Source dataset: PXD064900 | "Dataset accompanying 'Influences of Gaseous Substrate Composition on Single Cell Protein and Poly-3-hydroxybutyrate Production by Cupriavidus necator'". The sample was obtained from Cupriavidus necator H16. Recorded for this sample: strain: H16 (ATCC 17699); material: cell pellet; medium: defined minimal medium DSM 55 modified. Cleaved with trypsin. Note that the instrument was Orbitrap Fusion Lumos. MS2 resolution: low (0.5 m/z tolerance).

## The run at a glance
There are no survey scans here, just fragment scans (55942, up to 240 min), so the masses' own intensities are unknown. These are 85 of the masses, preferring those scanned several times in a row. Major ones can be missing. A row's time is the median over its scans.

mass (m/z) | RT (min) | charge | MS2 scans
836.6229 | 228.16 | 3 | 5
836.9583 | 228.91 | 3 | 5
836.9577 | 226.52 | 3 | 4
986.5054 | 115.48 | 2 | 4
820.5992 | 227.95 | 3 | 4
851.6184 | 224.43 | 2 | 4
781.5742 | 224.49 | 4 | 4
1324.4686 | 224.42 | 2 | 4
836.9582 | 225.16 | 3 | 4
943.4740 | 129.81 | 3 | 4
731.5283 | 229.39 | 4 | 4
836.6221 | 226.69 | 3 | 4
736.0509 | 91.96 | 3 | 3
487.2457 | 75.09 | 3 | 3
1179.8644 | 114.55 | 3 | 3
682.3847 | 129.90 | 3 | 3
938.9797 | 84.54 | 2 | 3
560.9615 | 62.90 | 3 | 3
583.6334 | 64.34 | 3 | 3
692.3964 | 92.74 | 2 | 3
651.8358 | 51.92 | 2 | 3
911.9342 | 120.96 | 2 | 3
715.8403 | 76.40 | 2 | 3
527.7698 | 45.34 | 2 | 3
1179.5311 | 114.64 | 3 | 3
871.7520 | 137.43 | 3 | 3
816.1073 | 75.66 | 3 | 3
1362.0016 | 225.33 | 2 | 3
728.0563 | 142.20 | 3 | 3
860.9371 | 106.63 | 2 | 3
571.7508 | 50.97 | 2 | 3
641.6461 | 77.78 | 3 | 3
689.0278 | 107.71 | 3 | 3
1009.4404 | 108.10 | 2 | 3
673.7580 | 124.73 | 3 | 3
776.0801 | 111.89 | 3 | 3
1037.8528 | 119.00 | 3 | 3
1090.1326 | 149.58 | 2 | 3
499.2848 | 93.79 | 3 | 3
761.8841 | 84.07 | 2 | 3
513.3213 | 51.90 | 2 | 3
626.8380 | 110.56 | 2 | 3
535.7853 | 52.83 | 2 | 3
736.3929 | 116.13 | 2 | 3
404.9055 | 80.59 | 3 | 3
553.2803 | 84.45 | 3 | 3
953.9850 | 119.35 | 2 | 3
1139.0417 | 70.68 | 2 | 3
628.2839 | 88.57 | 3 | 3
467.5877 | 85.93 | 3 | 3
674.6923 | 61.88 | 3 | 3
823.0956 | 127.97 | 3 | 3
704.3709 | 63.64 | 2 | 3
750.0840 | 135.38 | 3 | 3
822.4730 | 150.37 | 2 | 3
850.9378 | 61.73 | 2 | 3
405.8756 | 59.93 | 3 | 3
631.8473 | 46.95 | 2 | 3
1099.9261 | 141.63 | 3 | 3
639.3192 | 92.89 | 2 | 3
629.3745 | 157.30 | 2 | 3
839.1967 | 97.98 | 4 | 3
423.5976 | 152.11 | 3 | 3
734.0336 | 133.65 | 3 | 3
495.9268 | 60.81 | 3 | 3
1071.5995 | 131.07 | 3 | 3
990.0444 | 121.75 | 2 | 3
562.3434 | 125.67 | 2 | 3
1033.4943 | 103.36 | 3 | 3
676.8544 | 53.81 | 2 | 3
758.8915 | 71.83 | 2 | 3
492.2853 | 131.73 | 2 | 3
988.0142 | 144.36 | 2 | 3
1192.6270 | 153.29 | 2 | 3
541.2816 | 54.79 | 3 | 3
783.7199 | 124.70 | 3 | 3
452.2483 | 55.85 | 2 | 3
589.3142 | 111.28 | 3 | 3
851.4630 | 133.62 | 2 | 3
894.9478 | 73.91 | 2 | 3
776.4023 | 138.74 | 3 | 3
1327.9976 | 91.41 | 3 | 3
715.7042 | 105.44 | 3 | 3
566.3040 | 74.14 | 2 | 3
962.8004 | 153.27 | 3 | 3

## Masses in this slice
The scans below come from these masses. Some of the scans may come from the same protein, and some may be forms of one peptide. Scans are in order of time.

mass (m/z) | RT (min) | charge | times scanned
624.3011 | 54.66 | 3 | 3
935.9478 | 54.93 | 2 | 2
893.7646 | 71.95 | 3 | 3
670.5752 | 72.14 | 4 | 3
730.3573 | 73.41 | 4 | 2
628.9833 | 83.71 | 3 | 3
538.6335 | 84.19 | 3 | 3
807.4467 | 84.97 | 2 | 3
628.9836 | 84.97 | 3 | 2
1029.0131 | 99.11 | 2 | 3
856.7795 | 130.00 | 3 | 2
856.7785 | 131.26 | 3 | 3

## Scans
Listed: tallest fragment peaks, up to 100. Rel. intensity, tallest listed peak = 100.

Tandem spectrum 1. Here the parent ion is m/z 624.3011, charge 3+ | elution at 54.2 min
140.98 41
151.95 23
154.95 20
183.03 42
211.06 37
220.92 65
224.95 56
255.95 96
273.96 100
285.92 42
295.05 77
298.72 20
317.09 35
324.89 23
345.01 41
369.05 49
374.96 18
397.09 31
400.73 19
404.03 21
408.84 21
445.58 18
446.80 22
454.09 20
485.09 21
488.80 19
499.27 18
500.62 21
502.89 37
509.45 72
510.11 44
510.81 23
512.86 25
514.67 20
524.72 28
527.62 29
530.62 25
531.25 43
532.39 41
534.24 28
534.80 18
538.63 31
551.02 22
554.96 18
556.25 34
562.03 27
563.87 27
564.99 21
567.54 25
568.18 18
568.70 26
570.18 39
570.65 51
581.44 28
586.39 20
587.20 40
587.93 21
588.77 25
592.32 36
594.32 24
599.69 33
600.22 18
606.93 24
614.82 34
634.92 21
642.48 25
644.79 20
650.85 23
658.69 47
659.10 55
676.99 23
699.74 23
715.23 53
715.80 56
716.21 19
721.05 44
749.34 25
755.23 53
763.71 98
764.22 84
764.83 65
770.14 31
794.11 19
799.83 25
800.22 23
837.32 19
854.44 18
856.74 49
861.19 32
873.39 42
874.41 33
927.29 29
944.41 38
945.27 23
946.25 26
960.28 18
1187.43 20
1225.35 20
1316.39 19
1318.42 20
Proposed peptides:
1. GTDAPIENEAGNGLKNDR	very strong
From: Peptidyl-prolyl cis-trans isomerase (ppiB, Q0KCB2)
Assigned peaks: b3 273.96, y14++ 763.71, y13++ 715.80, y12++ 659.10, y16++ 856.74, y8 873.39, b4 345.01, y9 944.41, b9 927.29, y15++ 799.83, y11++ 594.32, y9 isotope 945.27, y3 404.03, y7++ 408.84, y11 1187.43, y12 1316.39

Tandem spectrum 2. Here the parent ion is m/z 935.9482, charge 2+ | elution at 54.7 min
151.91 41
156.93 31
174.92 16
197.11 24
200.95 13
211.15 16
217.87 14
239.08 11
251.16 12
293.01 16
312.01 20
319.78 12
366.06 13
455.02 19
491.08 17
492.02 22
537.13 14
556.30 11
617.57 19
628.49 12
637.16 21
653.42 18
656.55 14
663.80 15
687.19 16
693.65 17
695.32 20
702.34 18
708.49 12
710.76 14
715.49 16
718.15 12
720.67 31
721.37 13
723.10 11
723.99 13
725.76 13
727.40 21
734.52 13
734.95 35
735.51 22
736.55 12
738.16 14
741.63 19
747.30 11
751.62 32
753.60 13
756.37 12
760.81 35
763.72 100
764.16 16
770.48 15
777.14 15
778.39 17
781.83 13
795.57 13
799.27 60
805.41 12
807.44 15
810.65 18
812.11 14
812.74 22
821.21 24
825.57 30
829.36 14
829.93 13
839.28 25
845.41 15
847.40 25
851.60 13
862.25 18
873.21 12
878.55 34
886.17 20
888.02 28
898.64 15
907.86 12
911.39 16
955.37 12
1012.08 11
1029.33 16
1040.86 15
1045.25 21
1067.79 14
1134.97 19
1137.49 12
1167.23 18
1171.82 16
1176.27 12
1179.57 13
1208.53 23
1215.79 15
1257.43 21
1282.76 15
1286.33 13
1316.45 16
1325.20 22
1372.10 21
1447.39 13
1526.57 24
The same neutral mass as scan 1, in a different charge state. Recurring here: scan 1's y12, y13++ and y14++.
Proposed peptides:
1. GTDAPIENEAGNGLKNDR	strong
From: Peptidyl-prolyl cis-trans isomerase (ppiB, Q0KCB2)
Assigned peaks: y14++ 763.72, y15++ 799.27, y1-H2O 156.93, y14 1526.57, b13-H2O 1208.53, y6 702.34, y13++ 715.49, y12 1316.45, b6-H2O or y10++ 537.13

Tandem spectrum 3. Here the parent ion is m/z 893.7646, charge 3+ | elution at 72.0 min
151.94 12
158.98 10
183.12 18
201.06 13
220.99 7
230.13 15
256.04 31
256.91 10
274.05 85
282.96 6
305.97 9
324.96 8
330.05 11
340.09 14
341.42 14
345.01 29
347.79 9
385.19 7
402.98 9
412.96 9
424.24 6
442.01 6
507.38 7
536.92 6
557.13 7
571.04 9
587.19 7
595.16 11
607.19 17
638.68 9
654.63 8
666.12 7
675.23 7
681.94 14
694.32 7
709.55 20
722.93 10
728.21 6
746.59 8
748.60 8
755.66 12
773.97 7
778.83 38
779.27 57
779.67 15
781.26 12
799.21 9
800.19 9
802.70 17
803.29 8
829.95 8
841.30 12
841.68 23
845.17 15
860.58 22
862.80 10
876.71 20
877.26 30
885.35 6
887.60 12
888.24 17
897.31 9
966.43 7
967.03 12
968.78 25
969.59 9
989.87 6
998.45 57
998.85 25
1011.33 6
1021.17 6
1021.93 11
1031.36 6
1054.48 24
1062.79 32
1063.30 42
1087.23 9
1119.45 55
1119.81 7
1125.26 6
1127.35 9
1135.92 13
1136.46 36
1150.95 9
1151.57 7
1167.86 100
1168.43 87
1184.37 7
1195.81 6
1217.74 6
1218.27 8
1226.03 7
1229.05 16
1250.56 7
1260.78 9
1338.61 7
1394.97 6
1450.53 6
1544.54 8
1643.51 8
Relative to scan 1, this peptide measures about 808.39 Da heavier. Recurring here: scan 1's b3 and b4. Shifted by that mass, divided by the ion's charge: that scan's y11++ to 998.85 (y18++ here), y12++ to 1063.30 (y19++ here), y14++ to 1167.86 (y21++ here).
Proposed peptides:
1. GTDAPIENEAGNGLKNDRYTVAM[Oxidation]AR	strong
From: Peptidyl-prolyl cis-trans isomerase (ppiB, Q0KCB2)
Assigned peaks: y21++ 1167.86, b3 274.05, y21+++ 779.27, y20++ 1119.45, y19++ 1063.30, b3-H2O 256.04, y16++ 877.26, b4 345.01, y18++ 998.85, y15++ 841.68, b8-NH3 781.26, b2 158.98, y8-NH3 966.43, b12-H2O 1151.57, b5-H2O 424.24, b5 442.01, b23++ 1217.74

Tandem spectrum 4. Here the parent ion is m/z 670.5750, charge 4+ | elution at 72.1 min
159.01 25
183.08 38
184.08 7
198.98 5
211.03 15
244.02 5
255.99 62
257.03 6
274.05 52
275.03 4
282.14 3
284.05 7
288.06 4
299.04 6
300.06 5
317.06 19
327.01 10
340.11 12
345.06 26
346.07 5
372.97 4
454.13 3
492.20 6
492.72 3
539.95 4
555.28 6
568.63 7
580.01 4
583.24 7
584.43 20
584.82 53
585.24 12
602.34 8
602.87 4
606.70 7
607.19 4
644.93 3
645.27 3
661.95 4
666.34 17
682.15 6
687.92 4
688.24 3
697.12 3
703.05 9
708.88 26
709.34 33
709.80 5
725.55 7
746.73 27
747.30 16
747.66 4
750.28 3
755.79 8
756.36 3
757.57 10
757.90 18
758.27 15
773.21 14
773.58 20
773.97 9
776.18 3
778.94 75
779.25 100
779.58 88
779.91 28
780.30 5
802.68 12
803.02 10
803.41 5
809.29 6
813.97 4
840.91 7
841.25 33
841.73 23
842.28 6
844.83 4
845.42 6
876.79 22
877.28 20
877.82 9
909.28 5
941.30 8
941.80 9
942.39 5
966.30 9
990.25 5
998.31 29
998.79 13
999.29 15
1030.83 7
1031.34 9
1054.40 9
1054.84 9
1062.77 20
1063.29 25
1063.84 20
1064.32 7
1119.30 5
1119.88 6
The same neutral mass as scan 3, at another charge and at about the same time. The peaks in common include scan 3's b2, b3, b4, y15++, y16++, y18++, y19++ and y21+++.
Proposed peptides:
1. GTDAPIENEAGNGLKNDRYTVAM[Oxidation]AR	very strong
From: Peptidyl-prolyl cis-trans isomerase (ppiB, Q0KCB2)
Assigned peaks: y21+++ 779.25, b3-H2O 255.99, y16+++ or b12++ 584.82, b3 274.05, y19+++ 709.34, b10 998.31, y20+++ or y13-H2O++ 746.73, b4 345.06, y19++ 1063.29, b2 159.01, y15++ 841.73, y16++ 876.79, a4 317.06, y18++ 998.79, b4-H2O 327.01, y22+++ 803.02, y17++ 941.80, y13++ 755.79, y7-H2O 809.29, b6 555.28

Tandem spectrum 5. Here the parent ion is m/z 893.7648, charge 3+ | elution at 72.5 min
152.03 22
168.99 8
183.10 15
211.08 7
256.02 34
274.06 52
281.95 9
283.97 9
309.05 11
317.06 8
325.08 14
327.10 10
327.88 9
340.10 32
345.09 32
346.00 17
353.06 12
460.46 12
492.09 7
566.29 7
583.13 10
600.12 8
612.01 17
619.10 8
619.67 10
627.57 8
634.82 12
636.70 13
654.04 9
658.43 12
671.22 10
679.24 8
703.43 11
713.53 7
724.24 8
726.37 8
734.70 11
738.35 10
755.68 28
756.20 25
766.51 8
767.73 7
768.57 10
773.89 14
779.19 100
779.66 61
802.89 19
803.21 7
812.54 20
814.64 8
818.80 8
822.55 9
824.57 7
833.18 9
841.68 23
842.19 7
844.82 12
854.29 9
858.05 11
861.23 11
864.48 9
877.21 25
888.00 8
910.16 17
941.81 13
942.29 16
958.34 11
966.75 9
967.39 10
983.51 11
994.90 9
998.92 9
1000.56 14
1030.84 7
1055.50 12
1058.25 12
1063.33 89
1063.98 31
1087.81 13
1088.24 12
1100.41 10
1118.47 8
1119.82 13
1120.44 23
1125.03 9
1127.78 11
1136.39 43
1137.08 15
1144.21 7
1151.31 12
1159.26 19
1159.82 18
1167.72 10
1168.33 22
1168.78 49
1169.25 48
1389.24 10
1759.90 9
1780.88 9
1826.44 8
Same precursor as scan 3. Recurring here: that scan's b4, y15++, y16++, y18++, y19++, y20++, y21++ and y21+++.
Proposed peptides:
1. GTDAPIENEAGNGLKNDRYTVAM[Oxidation]AR	very strong
From: Peptidyl-prolyl cis-trans isomerase (ppiB, Q0KCB2)
Assigned peaks: y21+++ 779.19, y19++ 1063.33, b3 274.06, b12 1169.25, b3-H2O 256.02, b4 345.09, y13++ 756.20, y16++ 877.21, y15++ 841.68, y21++ 1168.33, y22+++ 802.89, y17++ 941.81, y20++ 1119.82, b11 1055.50, b15++ 734.70, y8 983.51, b4-H2O 327.10, y18++ 998.92, precursor-H2O+++ 888.00, a4 317.06, b22++ 1144.21, y8++ 492.09

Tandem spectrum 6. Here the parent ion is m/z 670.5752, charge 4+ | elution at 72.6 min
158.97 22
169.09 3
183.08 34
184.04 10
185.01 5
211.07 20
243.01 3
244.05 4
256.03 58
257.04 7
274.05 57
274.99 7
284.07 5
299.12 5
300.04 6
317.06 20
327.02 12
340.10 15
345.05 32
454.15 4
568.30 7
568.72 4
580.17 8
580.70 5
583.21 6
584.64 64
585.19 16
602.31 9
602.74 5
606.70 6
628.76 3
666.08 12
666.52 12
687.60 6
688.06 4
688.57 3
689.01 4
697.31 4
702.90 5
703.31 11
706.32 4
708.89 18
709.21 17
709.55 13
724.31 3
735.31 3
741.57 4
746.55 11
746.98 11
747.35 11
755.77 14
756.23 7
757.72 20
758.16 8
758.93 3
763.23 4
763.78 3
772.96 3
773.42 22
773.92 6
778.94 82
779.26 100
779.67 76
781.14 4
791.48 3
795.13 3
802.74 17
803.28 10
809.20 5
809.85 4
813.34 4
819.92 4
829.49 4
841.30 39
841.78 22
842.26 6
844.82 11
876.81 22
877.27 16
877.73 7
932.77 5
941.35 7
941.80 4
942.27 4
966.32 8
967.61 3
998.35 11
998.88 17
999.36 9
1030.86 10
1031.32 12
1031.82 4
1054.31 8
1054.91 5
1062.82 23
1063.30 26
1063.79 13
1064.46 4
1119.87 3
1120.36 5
Same neutral mass as scan 3, in a different charge state. Recurring here: that scan's b2, b3, b4, y15++, y16++, y18++, y19++ and y21+++.
Proposed peptides:
1. GTDAPIENEAGNGLKNDRYTVAM[Oxidation]AR	very strong
From: Peptidyl-prolyl cis-trans isomerase (ppiB, Q0KCB2)
Assigned peaks: y21+++ 779.26, b3-H2O 256.03, b3 274.05, b4 345.05, y19++ 1063.30, y16++ 876.81, y15++ 841.78, b2 158.97, a4 317.06, y18++ 998.88, y22+++ 802.74, y19+++ 709.21, b12++ or y16+++ 585.19, y13++ 755.77, b4-H2O 327.02, y20+++ or y13-H2O++ 746.98, b16++ 791.48

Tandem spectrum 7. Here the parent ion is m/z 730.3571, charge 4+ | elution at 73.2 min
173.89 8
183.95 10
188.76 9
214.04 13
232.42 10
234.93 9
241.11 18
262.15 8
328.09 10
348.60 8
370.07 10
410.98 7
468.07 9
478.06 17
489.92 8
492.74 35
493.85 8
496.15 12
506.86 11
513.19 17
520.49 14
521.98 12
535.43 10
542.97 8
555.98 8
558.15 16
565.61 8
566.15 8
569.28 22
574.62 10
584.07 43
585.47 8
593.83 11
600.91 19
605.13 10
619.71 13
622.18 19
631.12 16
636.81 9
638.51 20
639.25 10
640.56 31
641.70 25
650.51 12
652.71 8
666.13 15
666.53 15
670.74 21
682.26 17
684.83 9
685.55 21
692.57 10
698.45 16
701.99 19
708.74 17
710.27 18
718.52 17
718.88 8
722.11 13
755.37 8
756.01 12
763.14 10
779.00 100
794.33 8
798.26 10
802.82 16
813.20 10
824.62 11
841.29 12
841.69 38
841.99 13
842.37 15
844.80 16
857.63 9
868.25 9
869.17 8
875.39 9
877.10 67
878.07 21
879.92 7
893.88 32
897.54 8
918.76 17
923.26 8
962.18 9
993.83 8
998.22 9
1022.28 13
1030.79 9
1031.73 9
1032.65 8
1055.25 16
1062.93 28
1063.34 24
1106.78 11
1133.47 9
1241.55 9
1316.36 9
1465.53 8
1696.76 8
Relative to scan 5, this peptide measures about 239.13 Da heavier. The peaks in common include scan 5's y13++, y15++, y16++, y19++ and y21+++. Shifted by that mass: that scan's b3 to 513.19 (b5 here).
Proposed peptides:
1. [Gln->pyro-Glu]-QKGTDAPIENEAGNGLKNDRYTVAM[Oxidation]AR	very strong
From: Peptidyl-prolyl cis-trans isomerase (ppiB, Q0KCB2)
Assigned peaks: y21+++ 779.00, y16++ 877.10, b11++ or b6 584.07, y15++ 841.69, y8++ 492.74, y25+++ 893.88, y19++ 1062.93, b5 513.19, y18+++ 666.13, b5-NH3 496.15, y13++ 756.01, y14++ 813.20, b15 1465.53, b8 794.33, b9 923.26

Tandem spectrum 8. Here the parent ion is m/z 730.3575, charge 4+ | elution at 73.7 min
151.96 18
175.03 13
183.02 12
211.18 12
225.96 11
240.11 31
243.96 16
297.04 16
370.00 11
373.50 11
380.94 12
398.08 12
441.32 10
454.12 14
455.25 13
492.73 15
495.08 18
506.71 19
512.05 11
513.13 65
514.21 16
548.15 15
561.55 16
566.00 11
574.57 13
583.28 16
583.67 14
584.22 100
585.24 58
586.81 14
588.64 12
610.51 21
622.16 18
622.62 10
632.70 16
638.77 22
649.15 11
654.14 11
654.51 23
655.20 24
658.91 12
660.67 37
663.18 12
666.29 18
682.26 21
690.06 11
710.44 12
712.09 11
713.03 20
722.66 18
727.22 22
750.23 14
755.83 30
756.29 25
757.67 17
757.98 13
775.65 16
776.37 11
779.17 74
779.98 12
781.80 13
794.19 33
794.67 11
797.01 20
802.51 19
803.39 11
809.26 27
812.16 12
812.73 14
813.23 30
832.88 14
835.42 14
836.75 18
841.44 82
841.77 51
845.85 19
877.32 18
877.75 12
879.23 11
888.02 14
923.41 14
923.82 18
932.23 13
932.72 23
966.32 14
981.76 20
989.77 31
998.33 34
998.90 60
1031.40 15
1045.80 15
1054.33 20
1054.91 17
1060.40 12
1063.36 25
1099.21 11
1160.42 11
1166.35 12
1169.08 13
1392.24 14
The same precursor as scan 7. The peaks in common include scan 7's b5, b8, b9, y13++, y14++, y15++ and y21+++.
Proposed peptides:
1. [Gln->pyro-Glu]-QKGTDAPIENEAGNGLKNDRYTVAM[Oxidation]AR	very strong
From: Peptidyl-prolyl cis-trans isomerase (ppiB, Q0KCB2)
Assigned peaks: b6 584.22, y15++ 841.44, y21+++ 779.17, b5 513.13, y18++ 998.90, b8 794.19, b2 240.11, y14++ 813.23, y13++ 755.83, b5-H2O 495.08, b3 297.04, b5 isotope 514.21, b9 923.41, b11++ 583.67, y1 175.03, b7-H2O 663.18, b4 398.08, b11 1166.35, b8-H2O 776.37

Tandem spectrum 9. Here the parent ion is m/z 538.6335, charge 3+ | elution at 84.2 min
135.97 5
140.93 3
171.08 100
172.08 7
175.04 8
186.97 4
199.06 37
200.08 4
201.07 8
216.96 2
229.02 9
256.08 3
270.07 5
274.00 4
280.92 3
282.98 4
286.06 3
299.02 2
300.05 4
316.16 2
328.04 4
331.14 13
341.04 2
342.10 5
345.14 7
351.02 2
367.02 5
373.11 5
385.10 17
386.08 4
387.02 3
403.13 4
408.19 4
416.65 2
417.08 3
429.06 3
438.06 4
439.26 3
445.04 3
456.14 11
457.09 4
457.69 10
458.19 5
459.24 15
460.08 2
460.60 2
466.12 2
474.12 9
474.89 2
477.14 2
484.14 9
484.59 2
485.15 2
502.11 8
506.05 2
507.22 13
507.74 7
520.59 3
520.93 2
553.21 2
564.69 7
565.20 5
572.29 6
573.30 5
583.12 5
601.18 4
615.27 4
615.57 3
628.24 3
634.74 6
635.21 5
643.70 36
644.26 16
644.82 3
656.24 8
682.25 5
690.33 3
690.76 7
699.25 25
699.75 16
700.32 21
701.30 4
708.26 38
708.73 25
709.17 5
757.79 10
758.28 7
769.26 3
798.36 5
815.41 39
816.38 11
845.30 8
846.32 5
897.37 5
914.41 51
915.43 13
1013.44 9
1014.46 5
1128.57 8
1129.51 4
Proposed peptides:
1. VVEGTDVVDQIKGVR	very strong
From: Peptidyl-prolyl cis-trans isomerase (ppiB, Q0KCB2)
Assigned peaks: a2 171.08, b9 or y8 914.41, y7 815.41, y13++ 708.26, b2 199.06, y12++ 643.70, b4 385.10, y13-NH3++ or y13-H2O++ 699.75, y4 459.24, y9++ 507.22, y3 331.14, y7 isotope 816.38, y14++ 757.79, y8++ or b9++ 457.69, y9 1013.44, y10 1128.57, y1 175.04, y5 572.29, y9 isotope 1014.46, b3 328.04, y7++ 408.19, y11++ 615.27, b4 isotope 386.08, y10 isotope 1129.51, b6 601.18, y2-H2O 256.08, y4 isotope 460.08

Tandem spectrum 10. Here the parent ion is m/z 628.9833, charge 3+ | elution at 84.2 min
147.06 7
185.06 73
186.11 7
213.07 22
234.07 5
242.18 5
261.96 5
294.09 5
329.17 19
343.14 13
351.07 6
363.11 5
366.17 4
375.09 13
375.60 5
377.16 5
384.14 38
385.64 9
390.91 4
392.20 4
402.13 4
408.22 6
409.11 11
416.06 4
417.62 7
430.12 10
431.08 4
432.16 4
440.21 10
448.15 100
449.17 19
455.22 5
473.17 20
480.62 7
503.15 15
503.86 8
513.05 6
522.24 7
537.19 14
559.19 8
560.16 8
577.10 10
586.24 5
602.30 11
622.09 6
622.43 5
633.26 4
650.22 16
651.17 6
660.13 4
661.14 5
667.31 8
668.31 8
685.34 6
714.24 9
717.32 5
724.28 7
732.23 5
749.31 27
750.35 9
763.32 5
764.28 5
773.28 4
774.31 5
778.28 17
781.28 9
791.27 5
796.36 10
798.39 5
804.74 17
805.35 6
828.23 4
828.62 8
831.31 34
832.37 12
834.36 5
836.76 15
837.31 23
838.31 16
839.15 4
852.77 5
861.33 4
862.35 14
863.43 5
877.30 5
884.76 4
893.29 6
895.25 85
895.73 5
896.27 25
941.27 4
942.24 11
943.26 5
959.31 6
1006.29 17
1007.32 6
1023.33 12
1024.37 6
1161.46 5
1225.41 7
Proposed peptides:
1. VIKNFM[Oxidation]IQGGGFEPGM[Oxidation]K	very strong
From: Peptidyl-prolyl cis-trans isomerase (ppiB, Q0KCB2)
Assigned peaks: y4 448.15, y9 895.25, a2 185.06, b6 749.31, y15++ 837.31, b2 213.07, y4 isotope 449.17, y10-H2O++ 503.15, b7 862.35, b6++ 375.09, y10 1023.33, b5 602.30, b15++ 796.36, y5 577.10, y4-H2O 430.12, b6 isotope 750.35, y7 781.28, y5-H2O 559.19, y6 724.28, y1 147.06, y3 351.07, y10 isotope 1024.37, b4 455.22, b11 1161.46, y2 294.09, b7 isotope 863.43

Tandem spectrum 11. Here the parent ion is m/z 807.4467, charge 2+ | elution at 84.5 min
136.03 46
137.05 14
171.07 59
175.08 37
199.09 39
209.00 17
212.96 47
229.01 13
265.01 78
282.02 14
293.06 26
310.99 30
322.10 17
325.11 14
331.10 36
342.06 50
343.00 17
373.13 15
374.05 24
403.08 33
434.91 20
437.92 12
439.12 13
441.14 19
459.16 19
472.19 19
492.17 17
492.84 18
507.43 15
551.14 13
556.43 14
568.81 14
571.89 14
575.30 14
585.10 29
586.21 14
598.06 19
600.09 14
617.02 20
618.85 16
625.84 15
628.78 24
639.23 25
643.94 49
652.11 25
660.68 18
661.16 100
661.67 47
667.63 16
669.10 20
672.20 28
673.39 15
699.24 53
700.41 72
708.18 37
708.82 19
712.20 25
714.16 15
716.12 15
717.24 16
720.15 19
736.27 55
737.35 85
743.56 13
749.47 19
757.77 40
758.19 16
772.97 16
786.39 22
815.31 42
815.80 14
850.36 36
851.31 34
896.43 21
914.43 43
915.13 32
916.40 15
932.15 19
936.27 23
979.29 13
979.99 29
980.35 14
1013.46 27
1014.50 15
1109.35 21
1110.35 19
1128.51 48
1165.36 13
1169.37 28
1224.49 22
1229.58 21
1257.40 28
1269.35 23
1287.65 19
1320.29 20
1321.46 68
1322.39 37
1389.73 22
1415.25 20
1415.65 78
The same neutral mass as scan 9, at another charge and at about the same time. The peaks in common include that scan's y4, y7, y9, y9++, y10, y12++, y13++ and y14++.
Proposed peptides:
1. VVEGTDVVDQIKGVR	very strong
From: Peptidyl-prolyl cis-trans isomerase (ppiB, Q0KCB2)
Assigned peaks: y13 1415.65, y6 700.41, a2 171.07, y12++ 643.94, y10 1128.51, y8 914.43, y7 815.31, y14++ 757.77, b2 199.09, y13++ 708.18, y1 175.08, y3 331.10, y9 1013.46, y8-H2O or b9-H2O 896.43, y11 1229.58, y4 459.16, y4-H2O 441.14, y9 isotope 1014.50, y9++ 507.43

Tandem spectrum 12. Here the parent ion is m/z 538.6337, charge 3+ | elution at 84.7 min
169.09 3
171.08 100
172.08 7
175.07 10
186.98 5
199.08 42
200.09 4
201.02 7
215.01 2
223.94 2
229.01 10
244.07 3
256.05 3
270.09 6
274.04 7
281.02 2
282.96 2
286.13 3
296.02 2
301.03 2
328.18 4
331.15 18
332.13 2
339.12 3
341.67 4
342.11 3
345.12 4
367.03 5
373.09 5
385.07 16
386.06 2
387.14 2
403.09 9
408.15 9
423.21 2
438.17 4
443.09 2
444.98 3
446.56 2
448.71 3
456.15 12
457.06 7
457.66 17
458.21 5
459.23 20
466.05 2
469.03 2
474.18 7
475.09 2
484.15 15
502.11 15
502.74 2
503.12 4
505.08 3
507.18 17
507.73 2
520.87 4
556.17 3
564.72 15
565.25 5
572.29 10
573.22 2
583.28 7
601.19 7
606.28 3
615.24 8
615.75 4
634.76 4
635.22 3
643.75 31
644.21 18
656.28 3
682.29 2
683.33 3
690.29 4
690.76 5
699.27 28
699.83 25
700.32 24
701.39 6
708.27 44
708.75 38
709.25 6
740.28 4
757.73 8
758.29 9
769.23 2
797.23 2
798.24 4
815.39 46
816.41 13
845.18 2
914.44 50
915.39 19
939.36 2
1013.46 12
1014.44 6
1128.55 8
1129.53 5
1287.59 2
Same neutral mass as scan 11, in a different charge state and at about the same time. Shared peaks include scan 11's y4, y7, y8, y9, y9++, y10, y12++ and y13++.
Proposed peptides:
1. VVEGTDVVDQIKGVR	very strong
From: Peptidyl-prolyl cis-trans isomerase (ppiB, Q0KCB2)
Assigned peaks: a2 171.08, y8 914.44, y7 815.39, y13++ 708.27, b2 199.08, y12++ 643.75, y13-H2O++ 699.27, y6 or b7 700.32, y4 459.23, y8 isotope 915.39, y3 331.15, y8++ or b9++ 457.66, y9++ 507.18, b4 385.07, y10++ 564.72, y7 isotope 816.41, y9 1013.46, y5 572.29, y1 175.07, y7++ 408.15, y14++ 758.29, y10 1128.55, y11++ 615.24, b6 601.19, y2 274.04, y9 isotope 1014.44, y10 isotope 1129.53, b3 328.18, y6-NH3 683.33, b4 isotope 386.06

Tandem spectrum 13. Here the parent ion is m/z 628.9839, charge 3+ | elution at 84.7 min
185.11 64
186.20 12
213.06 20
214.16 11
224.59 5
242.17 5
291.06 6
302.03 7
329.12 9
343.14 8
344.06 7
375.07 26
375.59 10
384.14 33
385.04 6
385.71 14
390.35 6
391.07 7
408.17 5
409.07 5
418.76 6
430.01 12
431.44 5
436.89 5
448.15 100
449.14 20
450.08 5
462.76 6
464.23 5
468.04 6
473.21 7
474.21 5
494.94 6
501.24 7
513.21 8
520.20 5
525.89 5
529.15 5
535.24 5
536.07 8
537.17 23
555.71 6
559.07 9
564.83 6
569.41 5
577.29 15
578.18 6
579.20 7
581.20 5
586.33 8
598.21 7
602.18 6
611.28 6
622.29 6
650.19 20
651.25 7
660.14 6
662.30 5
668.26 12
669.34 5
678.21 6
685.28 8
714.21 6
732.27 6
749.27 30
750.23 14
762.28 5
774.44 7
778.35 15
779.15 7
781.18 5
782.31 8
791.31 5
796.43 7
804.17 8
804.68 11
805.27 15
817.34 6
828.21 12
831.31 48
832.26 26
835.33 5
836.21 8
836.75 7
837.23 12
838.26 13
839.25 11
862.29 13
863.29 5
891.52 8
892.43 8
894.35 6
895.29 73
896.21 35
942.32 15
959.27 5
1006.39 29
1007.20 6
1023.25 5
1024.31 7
Same precursor as scan 10. Shared peaks include scan 10's b6, b6++, b7, y4, y5, y7, y9 and y15++.
Proposed peptides:
1. VIKNFM[Oxidation]IQGGGFEPGM[Oxidation]K	very strong
From: Peptidyl-prolyl cis-trans isomerase (ppiB, Q0KCB2)
Assigned peaks: y4 448.15, y9 895.29, a2 185.11, y9 isotope 896.21, b6 749.27, b6++ 375.07, y4 isotope 449.14, b2 213.06, y5 577.29, b6 isotope 750.23, y8 838.26, b7 862.29, y15++ 837.23, y5-H2O 559.07, b6-NH3 732.27, y5 isotope 578.18, b5 602.18, b7 isotope 863.29, b11++ 581.20, y7 781.18

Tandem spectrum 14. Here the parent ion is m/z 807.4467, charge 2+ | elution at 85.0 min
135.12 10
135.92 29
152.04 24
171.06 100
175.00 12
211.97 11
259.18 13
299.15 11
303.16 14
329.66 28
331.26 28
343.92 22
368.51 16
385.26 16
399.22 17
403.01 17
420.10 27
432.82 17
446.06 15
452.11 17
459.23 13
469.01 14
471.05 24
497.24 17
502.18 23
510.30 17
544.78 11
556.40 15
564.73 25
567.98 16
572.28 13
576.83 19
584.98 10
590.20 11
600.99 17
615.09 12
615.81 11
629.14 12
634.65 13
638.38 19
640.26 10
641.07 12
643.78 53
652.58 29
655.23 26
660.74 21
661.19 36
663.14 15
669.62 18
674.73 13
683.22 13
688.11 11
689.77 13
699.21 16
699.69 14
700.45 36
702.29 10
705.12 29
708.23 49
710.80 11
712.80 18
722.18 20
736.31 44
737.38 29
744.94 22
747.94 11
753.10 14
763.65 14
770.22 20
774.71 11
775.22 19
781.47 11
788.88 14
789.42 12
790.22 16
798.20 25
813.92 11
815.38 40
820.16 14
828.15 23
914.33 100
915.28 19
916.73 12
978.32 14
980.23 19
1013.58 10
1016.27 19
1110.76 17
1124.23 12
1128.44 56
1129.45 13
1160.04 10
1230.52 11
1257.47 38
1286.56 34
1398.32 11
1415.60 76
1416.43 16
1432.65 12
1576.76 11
The same precursor as scan 11. Recurring here: scan 11's y4, y6, y7, y9, y10, y12++, y13 and y13++.
Proposed peptides:
1. VVEGTDVVDQIKGVR	very strong
From: Peptidyl-prolyl cis-trans isomerase (ppiB, Q0KCB2)
Assigned peaks: y8 or b9 914.33, a2 171.06, y13 1415.60, y10 1128.44, y12++ 643.78, y13++ 708.23, y7 815.38, y6 700.45, y12 1286.56, y3 331.26, y10++ 564.73, b6 600.99, y13 isotope 1416.43, b4 385.26, y4 459.23, y10 isotope 1129.45, y5 572.28, y1 175.00, y9 1013.58

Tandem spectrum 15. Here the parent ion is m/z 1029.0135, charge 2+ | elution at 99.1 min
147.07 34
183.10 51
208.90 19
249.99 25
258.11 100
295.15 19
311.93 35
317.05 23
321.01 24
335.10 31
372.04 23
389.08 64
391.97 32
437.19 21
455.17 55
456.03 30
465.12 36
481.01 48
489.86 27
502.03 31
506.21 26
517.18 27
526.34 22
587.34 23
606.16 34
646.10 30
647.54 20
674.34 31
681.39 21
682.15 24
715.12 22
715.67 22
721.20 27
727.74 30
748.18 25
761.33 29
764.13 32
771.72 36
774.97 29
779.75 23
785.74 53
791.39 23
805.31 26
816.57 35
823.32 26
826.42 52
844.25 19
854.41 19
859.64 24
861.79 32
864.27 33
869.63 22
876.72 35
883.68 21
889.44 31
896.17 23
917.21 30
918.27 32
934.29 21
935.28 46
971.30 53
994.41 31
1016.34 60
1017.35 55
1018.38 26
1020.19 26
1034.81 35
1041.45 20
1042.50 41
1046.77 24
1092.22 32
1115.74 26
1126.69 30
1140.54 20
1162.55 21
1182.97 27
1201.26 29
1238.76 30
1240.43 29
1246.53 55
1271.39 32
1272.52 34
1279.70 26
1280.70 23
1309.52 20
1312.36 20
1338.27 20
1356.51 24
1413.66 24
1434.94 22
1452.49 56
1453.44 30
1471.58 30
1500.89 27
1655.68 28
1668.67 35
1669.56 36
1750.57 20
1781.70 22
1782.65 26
Proposed peptides:
1. TGSSGFHQDVPLEDVVIEK	very strong
From: Peptidyl-prolyl cis-trans isomerase (ppiB, Q0KCB2)
Assigned peaks: y3 389.08, b10 1016.34, b16 isotope 1669.56, b16 1668.67, y1 147.07, b7 674.34, b9 917.21, a7 646.10, b17 isotope 1782.65, precursor-H2O++ 1020.19, b5-H2O or y3-NH3 372.04, y5 587.34, b17 1781.70, y9 1041.45, y10 1140.54

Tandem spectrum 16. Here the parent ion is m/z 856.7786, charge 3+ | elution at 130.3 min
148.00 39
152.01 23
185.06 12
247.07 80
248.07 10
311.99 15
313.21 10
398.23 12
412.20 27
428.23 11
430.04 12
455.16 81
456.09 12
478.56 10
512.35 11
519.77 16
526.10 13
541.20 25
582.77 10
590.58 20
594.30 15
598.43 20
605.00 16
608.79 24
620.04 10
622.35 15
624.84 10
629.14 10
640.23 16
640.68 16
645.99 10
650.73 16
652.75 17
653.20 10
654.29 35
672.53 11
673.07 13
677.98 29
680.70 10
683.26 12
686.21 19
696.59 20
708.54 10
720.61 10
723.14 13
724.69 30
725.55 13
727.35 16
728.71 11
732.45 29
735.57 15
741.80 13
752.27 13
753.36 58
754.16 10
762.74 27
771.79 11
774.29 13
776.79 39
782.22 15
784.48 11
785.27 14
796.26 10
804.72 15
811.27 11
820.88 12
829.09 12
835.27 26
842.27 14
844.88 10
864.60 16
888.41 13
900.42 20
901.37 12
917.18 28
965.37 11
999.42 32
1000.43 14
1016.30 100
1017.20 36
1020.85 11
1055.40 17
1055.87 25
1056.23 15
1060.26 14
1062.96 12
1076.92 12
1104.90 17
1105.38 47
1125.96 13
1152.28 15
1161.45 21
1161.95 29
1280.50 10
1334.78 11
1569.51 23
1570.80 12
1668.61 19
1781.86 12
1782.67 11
Compared with scan 15, this peptide measures about 511.30 Da heavier. The peaks in common include scan 15's b9, b16 and b17. Shifted by that mass: that scan's y3 to 900.42 (y8 here).
Proposed peptides:
1. TGSSGFHQDVPLEDVVIEKAVIVE	very strong
From: Peptidyl-prolyl cis-trans isomerase (ppiB, Q0KCB2)
Assigned peaks: b10 or y18++ 1016.30, y2 247.07, b21++ 1105.38, y1 148.00, y14++ 776.79, y9 999.42, y18+++ or b13++ 677.98, b9 917.18, b16++ 835.27, b20++ 1055.87, b15 1569.51, b22++ 1161.45, y8 900.42, b16 1668.61, y6-H2O 640.23, b14++ 735.57, b15++ or b8-NH3 785.27, y9 isotope 1000.43, y8 isotope 901.37, b17 1781.86, b17 isotope 1782.67, y13++ 728.71

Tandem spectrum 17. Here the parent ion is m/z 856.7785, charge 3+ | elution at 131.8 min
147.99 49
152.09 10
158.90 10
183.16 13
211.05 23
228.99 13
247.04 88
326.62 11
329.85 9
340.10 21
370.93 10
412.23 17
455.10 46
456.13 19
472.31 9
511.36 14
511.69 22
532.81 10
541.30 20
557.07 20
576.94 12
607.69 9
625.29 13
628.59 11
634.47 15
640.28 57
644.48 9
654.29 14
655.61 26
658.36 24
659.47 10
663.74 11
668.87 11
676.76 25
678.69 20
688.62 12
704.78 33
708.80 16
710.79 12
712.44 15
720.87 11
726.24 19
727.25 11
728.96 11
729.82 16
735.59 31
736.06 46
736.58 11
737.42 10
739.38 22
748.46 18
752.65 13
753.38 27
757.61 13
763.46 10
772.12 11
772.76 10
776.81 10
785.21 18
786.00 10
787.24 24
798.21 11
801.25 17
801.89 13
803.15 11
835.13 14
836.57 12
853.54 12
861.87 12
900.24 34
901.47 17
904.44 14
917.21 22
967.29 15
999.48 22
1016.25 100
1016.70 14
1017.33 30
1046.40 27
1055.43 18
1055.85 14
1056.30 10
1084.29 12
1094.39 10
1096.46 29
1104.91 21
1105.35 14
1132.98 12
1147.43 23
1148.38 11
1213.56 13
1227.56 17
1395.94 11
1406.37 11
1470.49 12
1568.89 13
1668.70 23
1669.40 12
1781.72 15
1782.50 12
Same precursor as scan 16, but 2 min later. Shared peaks include that scan's b16++, b17, b20++, b21++, y1, y2, y8 and y9.
Proposed peptides:
1. TGSSGFHQDVPLEDVVIEKAVIVE	very strong
From: Peptidyl-prolyl cis-trans isomerase (ppiB, Q0KCB2)
Assigned peaks: b10 1016.25, y2 247.04, y6-H2O 640.28, y1 147.99, b14++ 736.06, y8 900.24, y6 658.36, y7 787.24, b16 1668.70, b9 917.21, y9 999.48, b21++ 1104.91, b20++ 1055.43, b15++ or b8-NH3 785.21, b17 1781.72, y18++ 1016.70, b16++ 835.13, y11 1213.56, b14 1470.49, y6 isotope 659.47, b2 158.90, y6++ 329.85

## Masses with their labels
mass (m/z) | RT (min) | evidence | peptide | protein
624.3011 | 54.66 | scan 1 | GTDAPIENEAGNGLKNDR | ppiB
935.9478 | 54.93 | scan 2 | GTDAPIENEAGNGLKNDR | ppiB
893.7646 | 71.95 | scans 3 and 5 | GTDAPIENEAGNGLKNDRYTVAM[Oxidation]AR | ppiB
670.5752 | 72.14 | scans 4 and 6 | GTDAPIENEAGNGLKNDRYTVAM[Oxidation]AR | ppiB
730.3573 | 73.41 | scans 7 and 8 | [Gln->pyro-Glu]-QKGTDAPIENEAGNGLKNDRYTVAM[Oxidation]AR | ppiB
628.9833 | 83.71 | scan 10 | VIKNFM[Oxidation]IQGGGFEPGM[Oxidation]K | ppiB
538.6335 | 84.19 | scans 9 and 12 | VVEGTDVVDQIKGVR | ppiB
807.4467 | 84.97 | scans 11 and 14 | VVEGTDVVDQIKGVR | ppiB
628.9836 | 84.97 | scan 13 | VIKNFM[Oxidation]IQGGGFEPGM[Oxidation]K | ppiB
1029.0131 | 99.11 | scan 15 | TGSSGFHQDVPLEDVVIEK | ppiB
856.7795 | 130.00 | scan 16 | TGSSGFHQDVPLEDVVIEKAVIVE | ppiB
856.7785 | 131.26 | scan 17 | TGSSGFHQDVPLEDVVIEKAVIVE | ppiB

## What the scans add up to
- Scans 1, 2, 3, 4, 5, 6, 7, 8, 9, 10, 11, 12, 13, 14, 15, 16 and 17: 7 peptides of Peptidyl-prolyl cis-trans isomerase (ppiB, Q0KCB2). These scans cover residues 46-89 and 128-166 of its 166 residues.